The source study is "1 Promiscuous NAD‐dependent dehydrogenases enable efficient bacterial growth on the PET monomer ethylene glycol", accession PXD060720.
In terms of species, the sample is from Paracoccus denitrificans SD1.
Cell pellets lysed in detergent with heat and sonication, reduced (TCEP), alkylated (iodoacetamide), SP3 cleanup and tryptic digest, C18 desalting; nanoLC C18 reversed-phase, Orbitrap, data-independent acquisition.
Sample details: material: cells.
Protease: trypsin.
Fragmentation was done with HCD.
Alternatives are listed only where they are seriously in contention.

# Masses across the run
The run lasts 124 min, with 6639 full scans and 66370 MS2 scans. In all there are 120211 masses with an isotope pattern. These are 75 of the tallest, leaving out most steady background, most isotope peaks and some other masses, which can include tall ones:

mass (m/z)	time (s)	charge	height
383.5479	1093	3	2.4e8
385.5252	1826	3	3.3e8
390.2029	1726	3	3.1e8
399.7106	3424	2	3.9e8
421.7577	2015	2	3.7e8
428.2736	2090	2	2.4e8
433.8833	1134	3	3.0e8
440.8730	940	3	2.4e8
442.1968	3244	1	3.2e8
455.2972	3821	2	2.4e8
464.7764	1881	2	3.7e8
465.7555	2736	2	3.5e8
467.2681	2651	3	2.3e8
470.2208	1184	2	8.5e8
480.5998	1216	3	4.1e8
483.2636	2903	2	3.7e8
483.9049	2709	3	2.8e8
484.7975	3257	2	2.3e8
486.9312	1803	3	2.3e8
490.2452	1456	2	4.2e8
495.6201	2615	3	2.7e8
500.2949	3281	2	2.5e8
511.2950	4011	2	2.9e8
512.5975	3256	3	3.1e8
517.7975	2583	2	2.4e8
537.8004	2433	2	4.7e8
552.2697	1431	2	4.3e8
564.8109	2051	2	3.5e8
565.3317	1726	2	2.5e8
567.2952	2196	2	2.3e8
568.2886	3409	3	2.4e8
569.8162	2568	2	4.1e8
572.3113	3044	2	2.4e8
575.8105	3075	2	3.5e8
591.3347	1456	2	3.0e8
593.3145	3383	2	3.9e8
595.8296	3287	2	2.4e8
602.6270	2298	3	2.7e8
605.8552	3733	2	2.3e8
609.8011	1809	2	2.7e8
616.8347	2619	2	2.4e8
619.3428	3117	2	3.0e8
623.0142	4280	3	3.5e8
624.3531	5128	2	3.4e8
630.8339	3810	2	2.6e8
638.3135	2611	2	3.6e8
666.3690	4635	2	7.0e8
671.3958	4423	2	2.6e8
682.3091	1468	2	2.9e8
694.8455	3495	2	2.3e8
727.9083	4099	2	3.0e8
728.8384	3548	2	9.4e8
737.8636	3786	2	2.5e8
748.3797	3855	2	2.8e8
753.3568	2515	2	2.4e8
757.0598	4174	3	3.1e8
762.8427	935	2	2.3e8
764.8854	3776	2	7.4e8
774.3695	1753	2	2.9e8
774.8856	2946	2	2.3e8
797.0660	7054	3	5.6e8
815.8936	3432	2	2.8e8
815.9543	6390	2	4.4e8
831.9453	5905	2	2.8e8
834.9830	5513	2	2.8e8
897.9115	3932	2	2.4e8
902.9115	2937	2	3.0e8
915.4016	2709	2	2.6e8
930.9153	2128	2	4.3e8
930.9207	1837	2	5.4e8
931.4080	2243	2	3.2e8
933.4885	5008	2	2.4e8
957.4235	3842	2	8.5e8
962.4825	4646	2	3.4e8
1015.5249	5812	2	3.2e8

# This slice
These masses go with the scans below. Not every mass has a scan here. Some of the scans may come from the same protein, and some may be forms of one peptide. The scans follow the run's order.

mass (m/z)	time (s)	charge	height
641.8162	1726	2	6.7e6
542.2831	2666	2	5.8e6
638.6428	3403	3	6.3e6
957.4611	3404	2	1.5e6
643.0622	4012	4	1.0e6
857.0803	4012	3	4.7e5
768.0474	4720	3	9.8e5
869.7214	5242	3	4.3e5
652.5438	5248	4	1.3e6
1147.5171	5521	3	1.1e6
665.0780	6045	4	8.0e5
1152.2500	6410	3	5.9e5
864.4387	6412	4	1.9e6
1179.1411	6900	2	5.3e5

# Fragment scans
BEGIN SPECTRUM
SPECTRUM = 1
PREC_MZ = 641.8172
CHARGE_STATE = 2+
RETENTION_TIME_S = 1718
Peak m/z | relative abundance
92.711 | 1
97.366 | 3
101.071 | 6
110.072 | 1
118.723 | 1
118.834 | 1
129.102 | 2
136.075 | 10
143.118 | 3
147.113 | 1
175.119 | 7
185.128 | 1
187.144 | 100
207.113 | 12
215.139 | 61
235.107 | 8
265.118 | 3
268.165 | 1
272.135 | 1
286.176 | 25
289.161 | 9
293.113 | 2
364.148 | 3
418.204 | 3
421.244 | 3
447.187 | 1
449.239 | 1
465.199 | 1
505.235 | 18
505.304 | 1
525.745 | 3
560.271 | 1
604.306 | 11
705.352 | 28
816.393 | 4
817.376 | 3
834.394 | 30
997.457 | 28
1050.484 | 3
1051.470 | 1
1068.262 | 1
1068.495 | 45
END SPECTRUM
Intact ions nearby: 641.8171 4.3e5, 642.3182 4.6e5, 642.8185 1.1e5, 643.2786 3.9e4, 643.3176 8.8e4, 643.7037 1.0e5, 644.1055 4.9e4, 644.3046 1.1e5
Candidate: TLAYETVSENR (confidence 0.99)
From: S-formylglutathione hydrolase (fghA, A1AXZ2)
Identified fragments: immonium Y 136.075, y1 175.119, int. LA 185.128, a2 187.144, int. AY-CO 207.113, b2 215.139, int. AY 235.107, int. YE-CO 265.118, b3-H2O 268.165, y2-NH3 272.135, b3 286.176, y2 289.161, int. YE 293.113, int. AYE 364.148, y3 418.204, a4 421.244, b4 449.239, int. AYET 465.199, y4 505.235, y9-H2O++ 525.745, b5-H2O 560.271, y5 604.306, y6 705.352, y7 834.394, y8 997.457, y9-H2O 1050.484, y9-NH3 1051.470, y9 1068.495

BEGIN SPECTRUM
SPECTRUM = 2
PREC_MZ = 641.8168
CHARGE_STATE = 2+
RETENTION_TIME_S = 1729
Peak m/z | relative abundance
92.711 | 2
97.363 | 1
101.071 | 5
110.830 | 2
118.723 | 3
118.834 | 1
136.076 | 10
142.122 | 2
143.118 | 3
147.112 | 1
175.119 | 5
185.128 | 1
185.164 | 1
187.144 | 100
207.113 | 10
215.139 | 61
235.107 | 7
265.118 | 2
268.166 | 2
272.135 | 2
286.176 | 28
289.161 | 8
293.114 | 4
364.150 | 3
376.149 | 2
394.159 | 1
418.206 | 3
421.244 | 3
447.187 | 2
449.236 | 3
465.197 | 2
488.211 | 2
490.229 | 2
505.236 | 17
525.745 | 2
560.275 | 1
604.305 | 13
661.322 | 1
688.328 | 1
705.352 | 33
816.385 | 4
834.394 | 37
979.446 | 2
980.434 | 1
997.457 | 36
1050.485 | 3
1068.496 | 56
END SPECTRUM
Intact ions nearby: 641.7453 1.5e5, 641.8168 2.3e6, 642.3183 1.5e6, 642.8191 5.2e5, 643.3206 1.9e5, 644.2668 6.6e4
Same precursor as scan 1 and at about the same time. The peaks in common include that scan's y2, y3, y4, y5, y6, y7, y8 and y9.
Candidate: TLAYETVSENR (confidence 0.99)
From: S-formylglutathione hydrolase (fghA, A1AXZ2)
Identified fragments: immonium Y 136.076, y1 175.119, int. LA 185.128, a2 187.144, int. AY-CO 207.113, b2 215.139, int. AY 235.107, int. YE-CO 265.118, b3-H2O 268.166, y2-NH3 272.135, b3 286.176, y2 289.161, int. YE 293.114, int. AYE 364.150, int. YET-H2O 376.149, int. YET 394.159, y3 418.206, a4 421.244, b4 449.236, int. AYET 465.197, y4-NH3 488.211, y8-H2O++ 490.229, y4 505.236, y9-H2O++ 525.745, b5-H2O 560.275, y5 604.305, b6-H2O 661.322, y6-NH3 688.328, y6 705.352, y7-H2O 816.385, y7 834.394, y8-H2O 979.446, y8-NH3 980.434, y8 997.457, y9-H2O 1050.485, y9 1068.496

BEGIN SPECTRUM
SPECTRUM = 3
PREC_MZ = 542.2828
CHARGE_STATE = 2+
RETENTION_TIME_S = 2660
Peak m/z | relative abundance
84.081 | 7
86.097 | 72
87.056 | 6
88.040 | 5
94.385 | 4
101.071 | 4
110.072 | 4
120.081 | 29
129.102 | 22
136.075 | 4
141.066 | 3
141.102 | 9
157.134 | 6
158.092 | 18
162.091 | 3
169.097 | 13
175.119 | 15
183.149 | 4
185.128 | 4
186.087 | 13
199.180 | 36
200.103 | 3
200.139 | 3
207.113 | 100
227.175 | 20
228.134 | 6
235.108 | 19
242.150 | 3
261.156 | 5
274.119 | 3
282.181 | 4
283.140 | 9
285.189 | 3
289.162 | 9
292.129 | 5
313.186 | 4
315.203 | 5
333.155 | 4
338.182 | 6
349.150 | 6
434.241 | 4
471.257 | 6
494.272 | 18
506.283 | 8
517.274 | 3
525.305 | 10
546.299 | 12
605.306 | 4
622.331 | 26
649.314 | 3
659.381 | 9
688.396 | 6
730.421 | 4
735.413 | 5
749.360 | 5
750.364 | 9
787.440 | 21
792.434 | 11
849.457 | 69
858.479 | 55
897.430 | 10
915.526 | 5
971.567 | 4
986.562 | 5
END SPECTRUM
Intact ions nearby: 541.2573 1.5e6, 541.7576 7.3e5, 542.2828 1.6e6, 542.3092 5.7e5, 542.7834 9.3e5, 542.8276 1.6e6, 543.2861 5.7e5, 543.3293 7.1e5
Candidate: SFGGIQGVYR (confidence 0.99)
From: S-formylglutathione hydrolase (fghA, A1AXZ2)
Identified fragments: immonium L/I 86.097, immonium Q 101.071, immonium F 120.081, immonium Y 136.075, y1-NH3 158.092, y1 175.119, int. QG 186.087, a2 207.113, int. GGI 228.134, b2 235.108, int. IQ 242.150, b3-H2O 274.119, b3 292.129, y2 338.182, b4 349.150, y4 494.272, y5-NH3 605.306, y5 622.331, y6 735.413, y7 792.434, y8 849.457
Probable second peptide in the scan: LLAGALTQAAR (2+), giving b2 227.175, y5 546.299, y6 659.381, y7 730.421, y8 787.440, y9 858.479, y10 971.567

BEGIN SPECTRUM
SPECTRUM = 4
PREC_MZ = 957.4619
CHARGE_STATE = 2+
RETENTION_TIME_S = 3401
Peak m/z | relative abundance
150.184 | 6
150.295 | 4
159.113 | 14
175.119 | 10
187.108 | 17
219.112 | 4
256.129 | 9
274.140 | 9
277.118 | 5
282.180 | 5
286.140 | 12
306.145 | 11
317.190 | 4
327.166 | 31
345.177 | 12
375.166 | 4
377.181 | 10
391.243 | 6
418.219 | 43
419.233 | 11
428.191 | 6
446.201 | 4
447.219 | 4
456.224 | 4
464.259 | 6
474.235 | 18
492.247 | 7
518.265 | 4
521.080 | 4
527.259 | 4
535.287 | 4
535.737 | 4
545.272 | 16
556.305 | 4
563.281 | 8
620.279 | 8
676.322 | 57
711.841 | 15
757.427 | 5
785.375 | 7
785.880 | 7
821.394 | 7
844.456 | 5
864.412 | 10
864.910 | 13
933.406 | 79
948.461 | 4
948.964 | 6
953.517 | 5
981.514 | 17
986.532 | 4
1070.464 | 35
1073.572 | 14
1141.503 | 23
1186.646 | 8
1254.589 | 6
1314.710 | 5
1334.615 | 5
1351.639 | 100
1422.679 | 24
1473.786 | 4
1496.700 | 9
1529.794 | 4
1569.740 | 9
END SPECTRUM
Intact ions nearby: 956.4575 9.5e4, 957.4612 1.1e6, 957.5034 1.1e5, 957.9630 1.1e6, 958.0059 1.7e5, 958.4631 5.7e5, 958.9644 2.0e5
Candidate: SVSAFAPIAHPSESDWGR (confidence 0.99)
From: S-formylglutathione hydrolase (fghA, A1AXZ2)
Identified fragments: a2 159.113, y1 175.119, b2 187.108, int. AF 219.112, b3-H2O 256.129, b3 274.140, int. API 282.180, int. SAF 306.145, b4-H2O 327.166, b4 345.177, int. SAFA 377.181, y3 418.219, b5-H2O 474.235, b5 492.247, a6 535.287, y9++ 535.737, b6-H2O 545.272, b6 563.281, y5 620.279, y12++ 676.322, y13++ 711.841, y14++ 785.375, y14++ isotope 785.880, b9 844.456, y16++ 864.412, y16++ isotope 864.910, y8 933.406, precursor-H2O++ 948.461, precursor-H2O++ isotope 948.964, a10 953.517, b10 981.514, y9 1070.464, y10 1141.503, y11 1254.589, y12-NH3 1334.615, y12 1351.639, y13 1422.679, b15 1496.700, y14 1569.740

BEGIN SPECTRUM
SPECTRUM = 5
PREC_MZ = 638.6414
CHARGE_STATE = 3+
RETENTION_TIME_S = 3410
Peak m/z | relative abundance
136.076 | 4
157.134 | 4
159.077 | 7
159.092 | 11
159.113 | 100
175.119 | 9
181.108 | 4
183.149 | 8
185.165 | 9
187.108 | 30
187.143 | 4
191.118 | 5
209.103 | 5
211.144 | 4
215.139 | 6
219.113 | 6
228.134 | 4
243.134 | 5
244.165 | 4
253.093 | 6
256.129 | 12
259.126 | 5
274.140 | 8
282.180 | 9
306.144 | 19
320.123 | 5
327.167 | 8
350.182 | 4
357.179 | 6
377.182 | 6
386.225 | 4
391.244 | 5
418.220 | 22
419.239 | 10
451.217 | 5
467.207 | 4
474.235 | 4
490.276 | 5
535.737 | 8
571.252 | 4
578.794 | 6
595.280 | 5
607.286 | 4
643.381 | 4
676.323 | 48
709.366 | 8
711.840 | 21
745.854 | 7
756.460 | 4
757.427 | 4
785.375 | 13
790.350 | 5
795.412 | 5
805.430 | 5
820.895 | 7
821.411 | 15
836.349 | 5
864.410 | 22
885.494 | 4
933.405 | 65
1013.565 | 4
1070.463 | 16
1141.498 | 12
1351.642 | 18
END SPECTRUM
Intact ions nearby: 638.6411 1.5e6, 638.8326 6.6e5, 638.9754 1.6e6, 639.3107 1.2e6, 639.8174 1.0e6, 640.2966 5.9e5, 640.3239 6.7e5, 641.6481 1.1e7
Same neutral mass as scan 4, in a different charge state and at about the same time. The peaks in common include that scan's y9, y9++, y10, y12, y12++, y13++, y14++ and y16++.
Candidate: SVSAFAPIAHPSESDWGR (confidence 0.99)
From: S-formylglutathione hydrolase (fghA, A1AXZ2)
Identified fragments: int. SA 159.077, immonium W 159.092, a2 159.113, y1 175.119, int. AH-CO 181.108, int. PI-CO 183.149, b2 187.108, int. AF-CO 191.118, int. AH 209.103, int. PI 211.144, int. AF 219.113, b3-H2O 256.129, b3 274.140, int. API 282.180, int. SAF 306.144, b4-H2O 327.167, int. SAFA 377.182, y3 418.220, int. PIAH 419.239, y8++ 467.207, b5-H2O 474.235, y9++ 535.737, y10++ 571.252, y12++ 676.323, y13++ 711.840, y14++ 785.375, y15++ 820.895, y7 836.349, y16++ 864.410, y8 933.405, y9 1070.463, y10 1141.498, y12 1351.642
Probable second peptide in the scan: FDGAEILNATPK (2+), giving y2 244.165, b3 320.123, y6 643.381, y7 756.460, y10 1013.565

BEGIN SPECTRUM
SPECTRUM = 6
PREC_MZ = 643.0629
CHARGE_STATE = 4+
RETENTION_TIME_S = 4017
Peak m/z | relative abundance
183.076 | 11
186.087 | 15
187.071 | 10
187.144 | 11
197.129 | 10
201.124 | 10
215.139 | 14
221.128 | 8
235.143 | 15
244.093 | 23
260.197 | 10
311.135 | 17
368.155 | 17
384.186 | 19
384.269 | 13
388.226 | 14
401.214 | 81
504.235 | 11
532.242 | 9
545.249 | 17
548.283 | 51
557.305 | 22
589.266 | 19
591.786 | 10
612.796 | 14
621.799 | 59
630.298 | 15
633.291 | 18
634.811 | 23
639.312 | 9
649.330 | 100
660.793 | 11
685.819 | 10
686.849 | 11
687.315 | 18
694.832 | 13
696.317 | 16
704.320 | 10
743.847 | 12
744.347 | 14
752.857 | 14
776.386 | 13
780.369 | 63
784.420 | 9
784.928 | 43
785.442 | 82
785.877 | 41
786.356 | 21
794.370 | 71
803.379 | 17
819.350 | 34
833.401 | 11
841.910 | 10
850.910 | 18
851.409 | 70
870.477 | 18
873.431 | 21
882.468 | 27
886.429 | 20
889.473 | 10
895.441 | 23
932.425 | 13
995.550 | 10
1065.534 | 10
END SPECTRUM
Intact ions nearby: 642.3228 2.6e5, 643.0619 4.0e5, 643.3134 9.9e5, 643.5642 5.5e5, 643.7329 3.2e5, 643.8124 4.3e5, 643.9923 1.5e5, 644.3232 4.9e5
Candidate: EAQGITGHSMGGHGALTIAMTFPER (confidence 0.90)
From: S-formylglutathione hydrolase (fghA, A1AXZ2)
Identified fragments: b2-H2O 183.076, int. QG 186.087, int. IT-CO 187.144, int. IT-H2O 197.129, int. IT 215.139, b3-H2O 311.135, b4-H2O 368.155, y3-NH3 384.186, y3 401.214, y4 548.283, b7-H2O 639.312, y5 649.330, b14++ 660.793, b15-H2O++ 687.315, b15++ 696.317, b16-H2O++ 743.847, b16-NH3++ 744.347, b16++ 752.857, y6 780.369, b8 794.370, b17++ 803.379, y7-H2O 833.401, b18-H2O++ 850.910, y7 851.409, b19-H2O++ 886.429, b19++ 895.441, y9 1065.534

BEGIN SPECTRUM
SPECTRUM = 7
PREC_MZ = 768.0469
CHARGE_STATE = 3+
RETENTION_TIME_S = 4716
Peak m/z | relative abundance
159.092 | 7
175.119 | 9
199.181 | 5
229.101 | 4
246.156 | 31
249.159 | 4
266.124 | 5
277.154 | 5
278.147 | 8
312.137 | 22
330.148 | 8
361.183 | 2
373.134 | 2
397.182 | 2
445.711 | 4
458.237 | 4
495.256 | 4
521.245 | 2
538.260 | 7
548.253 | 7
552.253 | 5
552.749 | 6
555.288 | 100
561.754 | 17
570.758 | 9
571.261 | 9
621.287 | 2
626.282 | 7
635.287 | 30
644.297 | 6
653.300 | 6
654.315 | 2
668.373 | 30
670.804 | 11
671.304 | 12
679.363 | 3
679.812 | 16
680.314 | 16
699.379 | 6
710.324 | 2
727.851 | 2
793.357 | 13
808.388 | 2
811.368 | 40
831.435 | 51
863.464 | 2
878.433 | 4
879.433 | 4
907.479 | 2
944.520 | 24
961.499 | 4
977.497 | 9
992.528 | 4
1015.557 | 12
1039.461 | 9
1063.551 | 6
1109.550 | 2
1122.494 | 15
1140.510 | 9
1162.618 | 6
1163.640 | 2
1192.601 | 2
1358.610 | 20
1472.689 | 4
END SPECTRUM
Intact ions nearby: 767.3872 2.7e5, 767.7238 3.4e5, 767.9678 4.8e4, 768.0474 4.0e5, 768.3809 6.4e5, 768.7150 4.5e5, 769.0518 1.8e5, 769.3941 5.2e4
Candidate: HQSQATGTPMTFAIYLPPDAR (confidence 0.99)
From: S-formylglutathione hydrolase (fghA, A1AXZ2)
Identified fragments: y1 175.119, int. PM 229.101, y2 246.156, int. IY-CO 249.159, b2 266.124, int. IY 277.154, y5++ 278.147, int. TPM-H2O 312.137, int. TPM 330.148, y3 361.183, b8-H2O++ 397.182, b9-H2O++ 445.711, y4 458.237, y5-NH3 538.260, int. PMTFA 548.253, b5 552.253, y5 555.288, b11-H2O++ 561.754, b11++ 570.758, b11++ isotope 571.261, b6-H2O 635.287, b12++ 644.297, b6 653.300, y6 668.373, b13-H2O++ 670.804, b13-NH3++ 671.304, b13++ 679.812, b13++ isotope 680.314, b7 710.324, b8-H2O 793.357, b8 811.368, y7 831.435, y8 944.520, y9 1015.557, b10 1039.461, b11-H2O 1122.494, b11 1140.510, y10 1162.618, b13 1358.610

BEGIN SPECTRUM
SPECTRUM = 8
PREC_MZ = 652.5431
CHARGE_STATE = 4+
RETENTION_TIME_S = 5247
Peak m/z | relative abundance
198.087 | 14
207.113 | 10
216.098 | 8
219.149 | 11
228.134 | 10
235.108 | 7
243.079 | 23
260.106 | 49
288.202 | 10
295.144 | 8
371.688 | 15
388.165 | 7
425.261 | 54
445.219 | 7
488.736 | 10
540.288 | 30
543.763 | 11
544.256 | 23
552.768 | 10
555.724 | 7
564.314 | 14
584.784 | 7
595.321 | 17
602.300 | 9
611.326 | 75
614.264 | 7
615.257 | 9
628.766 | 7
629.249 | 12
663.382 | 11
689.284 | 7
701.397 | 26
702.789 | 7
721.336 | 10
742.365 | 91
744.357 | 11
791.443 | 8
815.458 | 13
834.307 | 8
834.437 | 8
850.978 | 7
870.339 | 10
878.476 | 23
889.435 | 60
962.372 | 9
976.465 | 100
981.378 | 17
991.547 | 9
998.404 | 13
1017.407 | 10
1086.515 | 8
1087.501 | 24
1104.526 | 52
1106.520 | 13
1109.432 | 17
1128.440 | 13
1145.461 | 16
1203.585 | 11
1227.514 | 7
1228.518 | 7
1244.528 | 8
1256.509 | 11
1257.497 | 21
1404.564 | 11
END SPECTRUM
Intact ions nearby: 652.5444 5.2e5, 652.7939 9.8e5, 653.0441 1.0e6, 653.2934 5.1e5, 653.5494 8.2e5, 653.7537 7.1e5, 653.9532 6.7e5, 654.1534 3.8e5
Candidate: MQQGYDHSYFFVQSFMADHIR (confidence 0.99)
From: S-formylglutathione hydrolase (fghA, A1AXZ2)
Identified fragments: int. QS-H2O 198.087, int. SF-CO 207.113, int. QS 216.098, int. VQ 228.134, int. SF 235.108, b2-NH3 243.079, b2 260.106, y2 288.202, int. FF 295.144, y6++ 371.688, b3 388.165, y3 425.261, y7++ 445.219, y8++ 488.736, y4 540.288, y9-H2O++ 543.763, y9-NH3++ 544.256, y9++ 552.768, b9++ 555.724, y10++ 602.300, y5 611.326, b10++ 629.249, b11++ 702.789, y6 742.365, y7 889.435, y8 976.465, y9-H2O 1086.515, y9-NH3 1087.501, y9 1104.526, y10 1203.585, b10 1257.497, b11 1404.564

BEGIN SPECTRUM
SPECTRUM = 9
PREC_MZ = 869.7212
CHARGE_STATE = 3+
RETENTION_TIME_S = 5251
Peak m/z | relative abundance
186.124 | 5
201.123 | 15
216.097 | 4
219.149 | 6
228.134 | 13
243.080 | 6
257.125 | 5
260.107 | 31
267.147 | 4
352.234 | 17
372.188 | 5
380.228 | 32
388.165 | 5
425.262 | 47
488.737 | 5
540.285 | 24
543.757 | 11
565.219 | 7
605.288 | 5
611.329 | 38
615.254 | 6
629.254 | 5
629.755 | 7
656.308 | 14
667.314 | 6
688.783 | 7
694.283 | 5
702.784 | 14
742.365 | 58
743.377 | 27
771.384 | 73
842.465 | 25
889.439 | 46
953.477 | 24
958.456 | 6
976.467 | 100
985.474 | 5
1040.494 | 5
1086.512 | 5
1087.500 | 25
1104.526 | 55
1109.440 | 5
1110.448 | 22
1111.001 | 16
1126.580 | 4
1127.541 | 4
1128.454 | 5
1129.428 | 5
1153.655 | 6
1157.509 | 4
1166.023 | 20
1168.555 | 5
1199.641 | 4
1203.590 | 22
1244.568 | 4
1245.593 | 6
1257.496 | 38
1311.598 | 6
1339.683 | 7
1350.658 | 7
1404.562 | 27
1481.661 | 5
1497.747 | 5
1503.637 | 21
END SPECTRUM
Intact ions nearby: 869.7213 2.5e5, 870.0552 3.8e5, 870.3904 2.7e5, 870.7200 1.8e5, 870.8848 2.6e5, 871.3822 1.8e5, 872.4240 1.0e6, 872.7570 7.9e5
Same neutral mass as scan 8, at another charge and at about the same time. Shared peaks include scan 8's y4, y5, y6, y7, y8, y8++, y9 and y10.
Candidate: MQQGYDHSYFFVQSFMADHIR (confidence 0.99)
From: S-formylglutathione hydrolase (fghA, A1AXZ2)
Identified fragments: int. QS 216.097, int. VQ 228.134, b2-NH3 243.080, int. QQ 257.125, b2 260.107, b3 388.165, y3 425.262, y8++ 488.737, y4 540.285, y9-H2O++ 543.757, y5 611.329, b10++ 629.254, b10++ isotope 629.755, y11-NH3++ 667.314, b11-NH3++ 694.283, b11++ 702.784, y6 742.365, y7 889.439, y8-H2O 958.456, y8 976.467, y9-H2O 1086.512, y9-NH3 1087.500, y9 1104.526, b9 1110.448, y19-NH3++ 1166.023, y10 1203.590, b10 1257.496, y11 1350.658, b11 1404.562, y12 1497.747, b12 1503.637

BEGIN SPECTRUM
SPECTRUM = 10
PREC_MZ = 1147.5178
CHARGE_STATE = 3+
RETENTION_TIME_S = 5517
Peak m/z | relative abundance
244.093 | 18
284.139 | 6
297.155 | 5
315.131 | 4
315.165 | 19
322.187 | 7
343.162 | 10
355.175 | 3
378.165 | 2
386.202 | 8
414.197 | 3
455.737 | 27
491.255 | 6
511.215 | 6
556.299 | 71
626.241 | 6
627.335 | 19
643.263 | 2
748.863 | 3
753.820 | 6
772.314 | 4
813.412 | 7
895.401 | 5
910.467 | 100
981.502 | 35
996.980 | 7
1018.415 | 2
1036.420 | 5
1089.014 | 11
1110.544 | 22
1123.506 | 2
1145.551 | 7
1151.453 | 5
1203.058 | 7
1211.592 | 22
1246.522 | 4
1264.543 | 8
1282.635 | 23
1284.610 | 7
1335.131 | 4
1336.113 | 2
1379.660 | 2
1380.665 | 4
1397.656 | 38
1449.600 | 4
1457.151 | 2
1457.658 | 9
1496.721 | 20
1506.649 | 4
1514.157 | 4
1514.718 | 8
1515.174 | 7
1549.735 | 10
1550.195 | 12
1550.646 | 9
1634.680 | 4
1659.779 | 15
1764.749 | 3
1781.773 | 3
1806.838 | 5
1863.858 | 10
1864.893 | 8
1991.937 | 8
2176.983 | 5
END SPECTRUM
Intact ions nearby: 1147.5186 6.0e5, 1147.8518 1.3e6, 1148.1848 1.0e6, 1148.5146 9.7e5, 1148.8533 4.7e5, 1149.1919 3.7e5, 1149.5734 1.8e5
Candidate: GEGVANDETYDLGQGAGFYVDATEAPWAPHFR (confidence 0.99)
From: S-formylglutathione hydrolase (fghA, A1AXZ2)
Identified fragments: b3 244.093, int. PW 284.139, a4 315.165, y2 322.187, b4 343.162, int. APW 355.175, int. YVD 378.165, a5 386.202, b5 414.197, y7++ 455.737, y8++ 491.255, b6-NH3 511.215, y4 556.299, b7-NH3 626.241, y5 627.335, b7 643.263, y13++ 748.863, b8 772.314, y6 813.412, y7 910.467, y8 981.502, b10-H2O 1018.415, b10 1036.420, y20++ 1089.014, y9 1110.544, y21++ 1145.551, b11 1151.453, y22++ 1203.058, y10 1211.592, b12-H2O 1246.522, b12 1264.543, y11 1282.635, y23++ 1284.610, y24++ 1335.131, y12-H2O 1379.660, y12 1397.656, b14 1449.600, y26++ 1457.151, y13 1496.721, b15 1506.649, y27++ 1514.157, b17 1634.680, y14 1659.779, b18-NH3 1764.749, b18 1781.773, y15 1806.838, y16 1863.858, y18 1991.937, y20 2176.983

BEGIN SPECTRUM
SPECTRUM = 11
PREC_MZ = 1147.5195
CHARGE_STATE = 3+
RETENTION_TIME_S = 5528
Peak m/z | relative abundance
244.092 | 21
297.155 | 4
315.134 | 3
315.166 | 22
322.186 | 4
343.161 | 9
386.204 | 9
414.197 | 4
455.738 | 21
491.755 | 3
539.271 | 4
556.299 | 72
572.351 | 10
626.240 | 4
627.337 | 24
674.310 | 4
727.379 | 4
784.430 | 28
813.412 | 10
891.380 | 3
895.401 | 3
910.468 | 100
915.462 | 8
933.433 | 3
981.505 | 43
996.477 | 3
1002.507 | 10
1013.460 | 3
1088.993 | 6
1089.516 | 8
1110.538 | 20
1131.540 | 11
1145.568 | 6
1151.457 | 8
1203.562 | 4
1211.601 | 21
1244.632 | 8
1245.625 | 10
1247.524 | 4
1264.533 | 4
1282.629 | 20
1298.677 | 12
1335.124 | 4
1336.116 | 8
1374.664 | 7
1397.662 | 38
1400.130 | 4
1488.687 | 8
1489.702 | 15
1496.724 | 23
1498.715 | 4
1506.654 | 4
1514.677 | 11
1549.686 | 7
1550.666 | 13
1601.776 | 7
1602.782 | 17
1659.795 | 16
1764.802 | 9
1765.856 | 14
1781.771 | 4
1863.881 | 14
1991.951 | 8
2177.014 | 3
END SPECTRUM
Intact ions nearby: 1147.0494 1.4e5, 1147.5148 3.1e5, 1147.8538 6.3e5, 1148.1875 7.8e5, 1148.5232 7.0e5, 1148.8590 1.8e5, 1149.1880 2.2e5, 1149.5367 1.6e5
The same precursor as scan 10 and at about the same time. Shared peaks include that scan's y12, y13, y14, y16, y18, y20, y21++ and y24++.
Candidate: GEGVANDETYDLGQGAGFYVDATEAPWAPHFR (confidence 0.99)
From: S-formylglutathione hydrolase (fghA, A1AXZ2)
Identified fragments: b3 244.092, a4 315.166, y2 322.186, b4 343.161, a5 386.204, b5 414.197, y7++ 455.738, y4-NH3 539.271, y4 556.299, b7-NH3 626.240, y5 627.337, y6 813.412, y7 910.468, y8 981.505, y18++ 996.477, y9 1110.538, y21++ 1145.568, b11 1151.457, y10 1211.601, b12-NH3 1247.524, b12 1264.533, y11 1282.629, y24++ 1335.124, y12 1397.662, y13 1496.724, b15 1506.654, y28++ 1549.686, y14 1659.795, b18 1781.771, y16 1863.881, y18 1991.951, y20 2177.014

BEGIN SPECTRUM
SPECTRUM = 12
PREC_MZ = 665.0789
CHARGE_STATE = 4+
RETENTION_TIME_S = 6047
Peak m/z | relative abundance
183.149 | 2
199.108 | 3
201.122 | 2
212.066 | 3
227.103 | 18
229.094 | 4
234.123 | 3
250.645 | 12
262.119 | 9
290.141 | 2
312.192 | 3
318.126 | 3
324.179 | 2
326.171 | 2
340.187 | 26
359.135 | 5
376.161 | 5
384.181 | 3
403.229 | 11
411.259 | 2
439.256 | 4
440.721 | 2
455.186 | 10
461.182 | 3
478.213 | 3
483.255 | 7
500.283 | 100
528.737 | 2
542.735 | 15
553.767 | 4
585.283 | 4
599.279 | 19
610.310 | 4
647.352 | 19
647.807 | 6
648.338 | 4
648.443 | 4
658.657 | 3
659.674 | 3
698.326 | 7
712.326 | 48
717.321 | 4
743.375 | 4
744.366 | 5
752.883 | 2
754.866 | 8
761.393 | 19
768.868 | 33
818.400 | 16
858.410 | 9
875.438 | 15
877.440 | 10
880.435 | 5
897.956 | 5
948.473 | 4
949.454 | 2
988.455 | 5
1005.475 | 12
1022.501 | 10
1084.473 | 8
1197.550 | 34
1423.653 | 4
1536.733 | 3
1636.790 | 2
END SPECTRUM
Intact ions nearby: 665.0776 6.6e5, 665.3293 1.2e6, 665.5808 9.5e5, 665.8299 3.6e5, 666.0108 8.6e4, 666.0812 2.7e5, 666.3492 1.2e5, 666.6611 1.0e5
Candidate: MWHYVTHELPELVFNNFPLDR (confidence 0.99)
From: S-formylglutathione hydrolase (fghA, A1AXZ2)
Identified fragments: int. PE-CO 199.108, int. VT 201.122, int. PE 227.103, int. NN 229.094, int. FN-CO 234.123, y4++ 250.645, int. FN 262.119, y2 290.141, b2 318.126, y5++ 324.179, int. PLD 326.171, int. ELP 340.187, int. FNN 376.161, y3 403.229, int. PELV 439.256, b3 455.186, b7++ 478.213, y4-NH3 483.255, y4 500.283, b8++ 542.735, b9++ 599.279, y5 647.352, b10++ 647.807, b11++ 712.326, b5 717.321, y6-H2O 743.375, y6-NH3 744.366, y6 761.393, b12++ 768.868, b13++ 818.400, y7-NH3 858.410, y7 875.438, y8-NH3 1005.475, y8 1022.501, b8 1084.473, b9 1197.550, b11 1423.653, b12 1536.733

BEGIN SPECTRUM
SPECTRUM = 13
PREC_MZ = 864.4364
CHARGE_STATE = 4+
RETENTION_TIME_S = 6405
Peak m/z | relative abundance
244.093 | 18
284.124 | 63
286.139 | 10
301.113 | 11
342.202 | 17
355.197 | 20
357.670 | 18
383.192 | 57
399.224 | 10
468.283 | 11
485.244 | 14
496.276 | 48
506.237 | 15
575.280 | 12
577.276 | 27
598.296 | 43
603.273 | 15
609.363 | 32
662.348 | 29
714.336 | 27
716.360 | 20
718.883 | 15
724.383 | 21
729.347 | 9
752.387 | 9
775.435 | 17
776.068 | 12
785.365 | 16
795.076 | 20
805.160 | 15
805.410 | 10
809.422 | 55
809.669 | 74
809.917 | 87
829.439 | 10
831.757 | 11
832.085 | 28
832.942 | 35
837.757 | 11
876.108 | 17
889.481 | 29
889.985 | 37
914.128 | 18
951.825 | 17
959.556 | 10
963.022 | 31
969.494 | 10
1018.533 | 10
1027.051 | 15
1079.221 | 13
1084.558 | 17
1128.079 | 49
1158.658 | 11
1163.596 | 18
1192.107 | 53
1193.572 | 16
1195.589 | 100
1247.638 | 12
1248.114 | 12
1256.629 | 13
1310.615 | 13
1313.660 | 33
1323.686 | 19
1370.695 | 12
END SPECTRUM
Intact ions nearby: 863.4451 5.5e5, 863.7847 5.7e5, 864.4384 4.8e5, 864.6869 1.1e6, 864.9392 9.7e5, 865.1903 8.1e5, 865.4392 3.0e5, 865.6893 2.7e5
Candidate: GYPGEVLIDQGASDQFLDLLKPEALAHAMAER (confidence 0.99)
From: S-formylglutathione hydrolase (fghA, A1AXZ2)
Identified fragments: int. DQ 244.093, int. PGE 284.124, int. GEV 286.139, int. DQG 301.113, int. EVL 342.202, int. KPE 355.197, y6++ 357.670, int. PGEV 383.192, int. GEVL 399.224, int. LKPE 468.283, y9++ 485.244, int. PGEVL 496.276, y4 506.237, a6 575.280, y5 577.276, y11++ 598.296, b6 603.273, int. PGEVLI 609.363, y12++ 662.348, y6 714.336, b7 716.360, y13++ 718.883, y20+++ 752.387, y14++ 775.435, y21+++ 776.068, y7 785.365, y22+++ 795.076, y30++++ 809.422, y30++++ isotope 809.669, y30++++ 2nd isotope 809.917, b8 829.439, y15++ 832.942, y23+++ 837.757, y24+++ 876.108, y16++ 889.481, y16++ isotope 889.985, y17++ 963.022, y9 969.494, y18-NH3++ 1018.533, y18++ 1027.051, y19++ 1084.558, y20++ 1128.079, y21++ 1163.596, y22++ 1192.107, y11 1195.589, y23-NH3++ 1247.638, y24++ 1313.660, y12 1323.686

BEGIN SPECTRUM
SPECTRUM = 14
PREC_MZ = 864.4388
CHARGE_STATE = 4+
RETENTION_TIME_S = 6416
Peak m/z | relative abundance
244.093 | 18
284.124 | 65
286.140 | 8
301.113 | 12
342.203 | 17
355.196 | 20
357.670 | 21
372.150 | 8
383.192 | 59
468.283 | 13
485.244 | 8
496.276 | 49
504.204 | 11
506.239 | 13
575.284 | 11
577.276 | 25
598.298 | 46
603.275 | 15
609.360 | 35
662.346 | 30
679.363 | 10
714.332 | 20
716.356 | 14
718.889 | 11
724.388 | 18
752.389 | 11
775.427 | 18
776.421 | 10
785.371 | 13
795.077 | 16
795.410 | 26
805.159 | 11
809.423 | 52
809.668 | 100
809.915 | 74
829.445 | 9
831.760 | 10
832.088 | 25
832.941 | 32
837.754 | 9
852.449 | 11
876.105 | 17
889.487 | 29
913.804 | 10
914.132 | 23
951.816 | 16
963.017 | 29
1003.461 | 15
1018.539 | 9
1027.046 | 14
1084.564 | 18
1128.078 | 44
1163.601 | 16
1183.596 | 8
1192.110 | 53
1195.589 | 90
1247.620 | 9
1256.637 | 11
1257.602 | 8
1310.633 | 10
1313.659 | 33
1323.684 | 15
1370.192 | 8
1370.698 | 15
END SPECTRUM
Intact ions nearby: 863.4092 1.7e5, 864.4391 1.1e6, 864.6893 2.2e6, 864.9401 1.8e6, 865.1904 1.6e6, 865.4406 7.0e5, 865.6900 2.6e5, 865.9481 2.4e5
The same precursor as scan 13 and at about the same time. Recurring here: that scan's y20++, y20+++, y21++, y22++, y22+++, y23+++, y24++ and y24+++.
Candidate: GYPGEVLIDQGASDQFLDLLKPEALAHAMAER (confidence 0.99)
From: S-formylglutathione hydrolase (fghA, A1AXZ2)
Identified fragments: int. DQ 244.093, int. PGE 284.124, int. GEV 286.140, int. DQG 301.113, int. EVL 342.203, int. KPE 355.196, y6++ 357.670, int. DQGA 372.150, int. PGEV 383.192, int. LKPE 468.283, y9++ 485.244, int. PGEVL 496.276, b5 504.204, y4 506.239, a6 575.284, y5 577.276, y11++ 598.298, b6 603.275, int. PGEVLI 609.360, y12++ 662.346, y6 714.332, b7 716.356, y13++ 718.889, y20+++ 752.389, y14++ 775.427, y7 785.371, y22+++ 795.077, y22+++ isotope 795.410, b8 829.445, y15++ 832.941, y23+++ 837.754, y24+++ 876.105, y16++ 889.487, y25+++ 913.804, y25+++ isotope 914.132, y17++ 963.017, y18-NH3++ 1018.539, y18++ 1027.046, y19++ 1084.564, y20++ 1128.078, y21++ 1163.601, y22-NH3++ 1183.596, y22++ 1192.110, y11 1195.589, y23-NH3++ 1247.620, y24++ 1313.659, y12 1323.684, y25++ 1370.192, y25++ isotope 1370.698

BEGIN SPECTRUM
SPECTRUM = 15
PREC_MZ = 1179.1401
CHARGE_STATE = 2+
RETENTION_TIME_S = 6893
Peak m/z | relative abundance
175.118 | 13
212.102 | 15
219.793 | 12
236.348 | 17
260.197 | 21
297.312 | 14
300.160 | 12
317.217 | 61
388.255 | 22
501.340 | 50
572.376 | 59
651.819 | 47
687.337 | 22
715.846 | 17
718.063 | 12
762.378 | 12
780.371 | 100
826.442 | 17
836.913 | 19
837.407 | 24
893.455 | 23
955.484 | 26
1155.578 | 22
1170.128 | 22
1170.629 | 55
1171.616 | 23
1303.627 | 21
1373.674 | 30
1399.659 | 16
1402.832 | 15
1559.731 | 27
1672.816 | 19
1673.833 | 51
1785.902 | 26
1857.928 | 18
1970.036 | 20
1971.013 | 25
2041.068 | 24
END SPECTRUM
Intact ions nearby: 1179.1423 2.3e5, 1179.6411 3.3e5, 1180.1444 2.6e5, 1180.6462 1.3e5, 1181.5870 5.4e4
Candidate: no peptide assigned

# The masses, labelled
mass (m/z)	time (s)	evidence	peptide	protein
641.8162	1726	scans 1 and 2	TLAYETVSENR	fghA
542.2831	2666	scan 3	SFGGIQGVYR	fghA
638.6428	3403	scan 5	SVSAFAPIAHPSESDWGR	fghA
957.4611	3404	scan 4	SVSAFAPIAHPSESDWGR	fghA
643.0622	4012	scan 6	EAQGITGHSMGGHGALTIAMTFPER	fghA
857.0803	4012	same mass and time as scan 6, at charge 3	EAQGITGHSMGGHGALTIAMTFPER	fghA
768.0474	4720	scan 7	HQSQATGTPMTFAIYLPPDAR	fghA
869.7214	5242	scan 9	MQQGYDHSYFFVQSFMADHIR	fghA
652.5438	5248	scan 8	MQQGYDHSYFFVQSFMADHIR	fghA
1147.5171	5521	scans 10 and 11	GEGVANDETYDLGQGAGFYVDATEAPWAPHFR	fghA
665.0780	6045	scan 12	MWHYVTHELPELVFNNFPLDR	fghA
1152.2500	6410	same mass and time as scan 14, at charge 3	GYPGEVLIDQGASDQFLDLLKPEALAHAMAER	fghA
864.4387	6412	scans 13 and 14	GYPGEVLIDQGASDQFLDLLKPEALAHAMAER	fghA
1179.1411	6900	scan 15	not assigned	-

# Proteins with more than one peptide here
- Scans 1, 2, 3, 4, 5, 6, 7, 8, 9, 10, 11, 12, 13 and 14: 9 peptides of S-formylglutathione hydrolase (fghA, A1AXZ2). These scans cover residues 2-43, 89-166, 169-186, 213-244 and 252-272 of its 279 residues.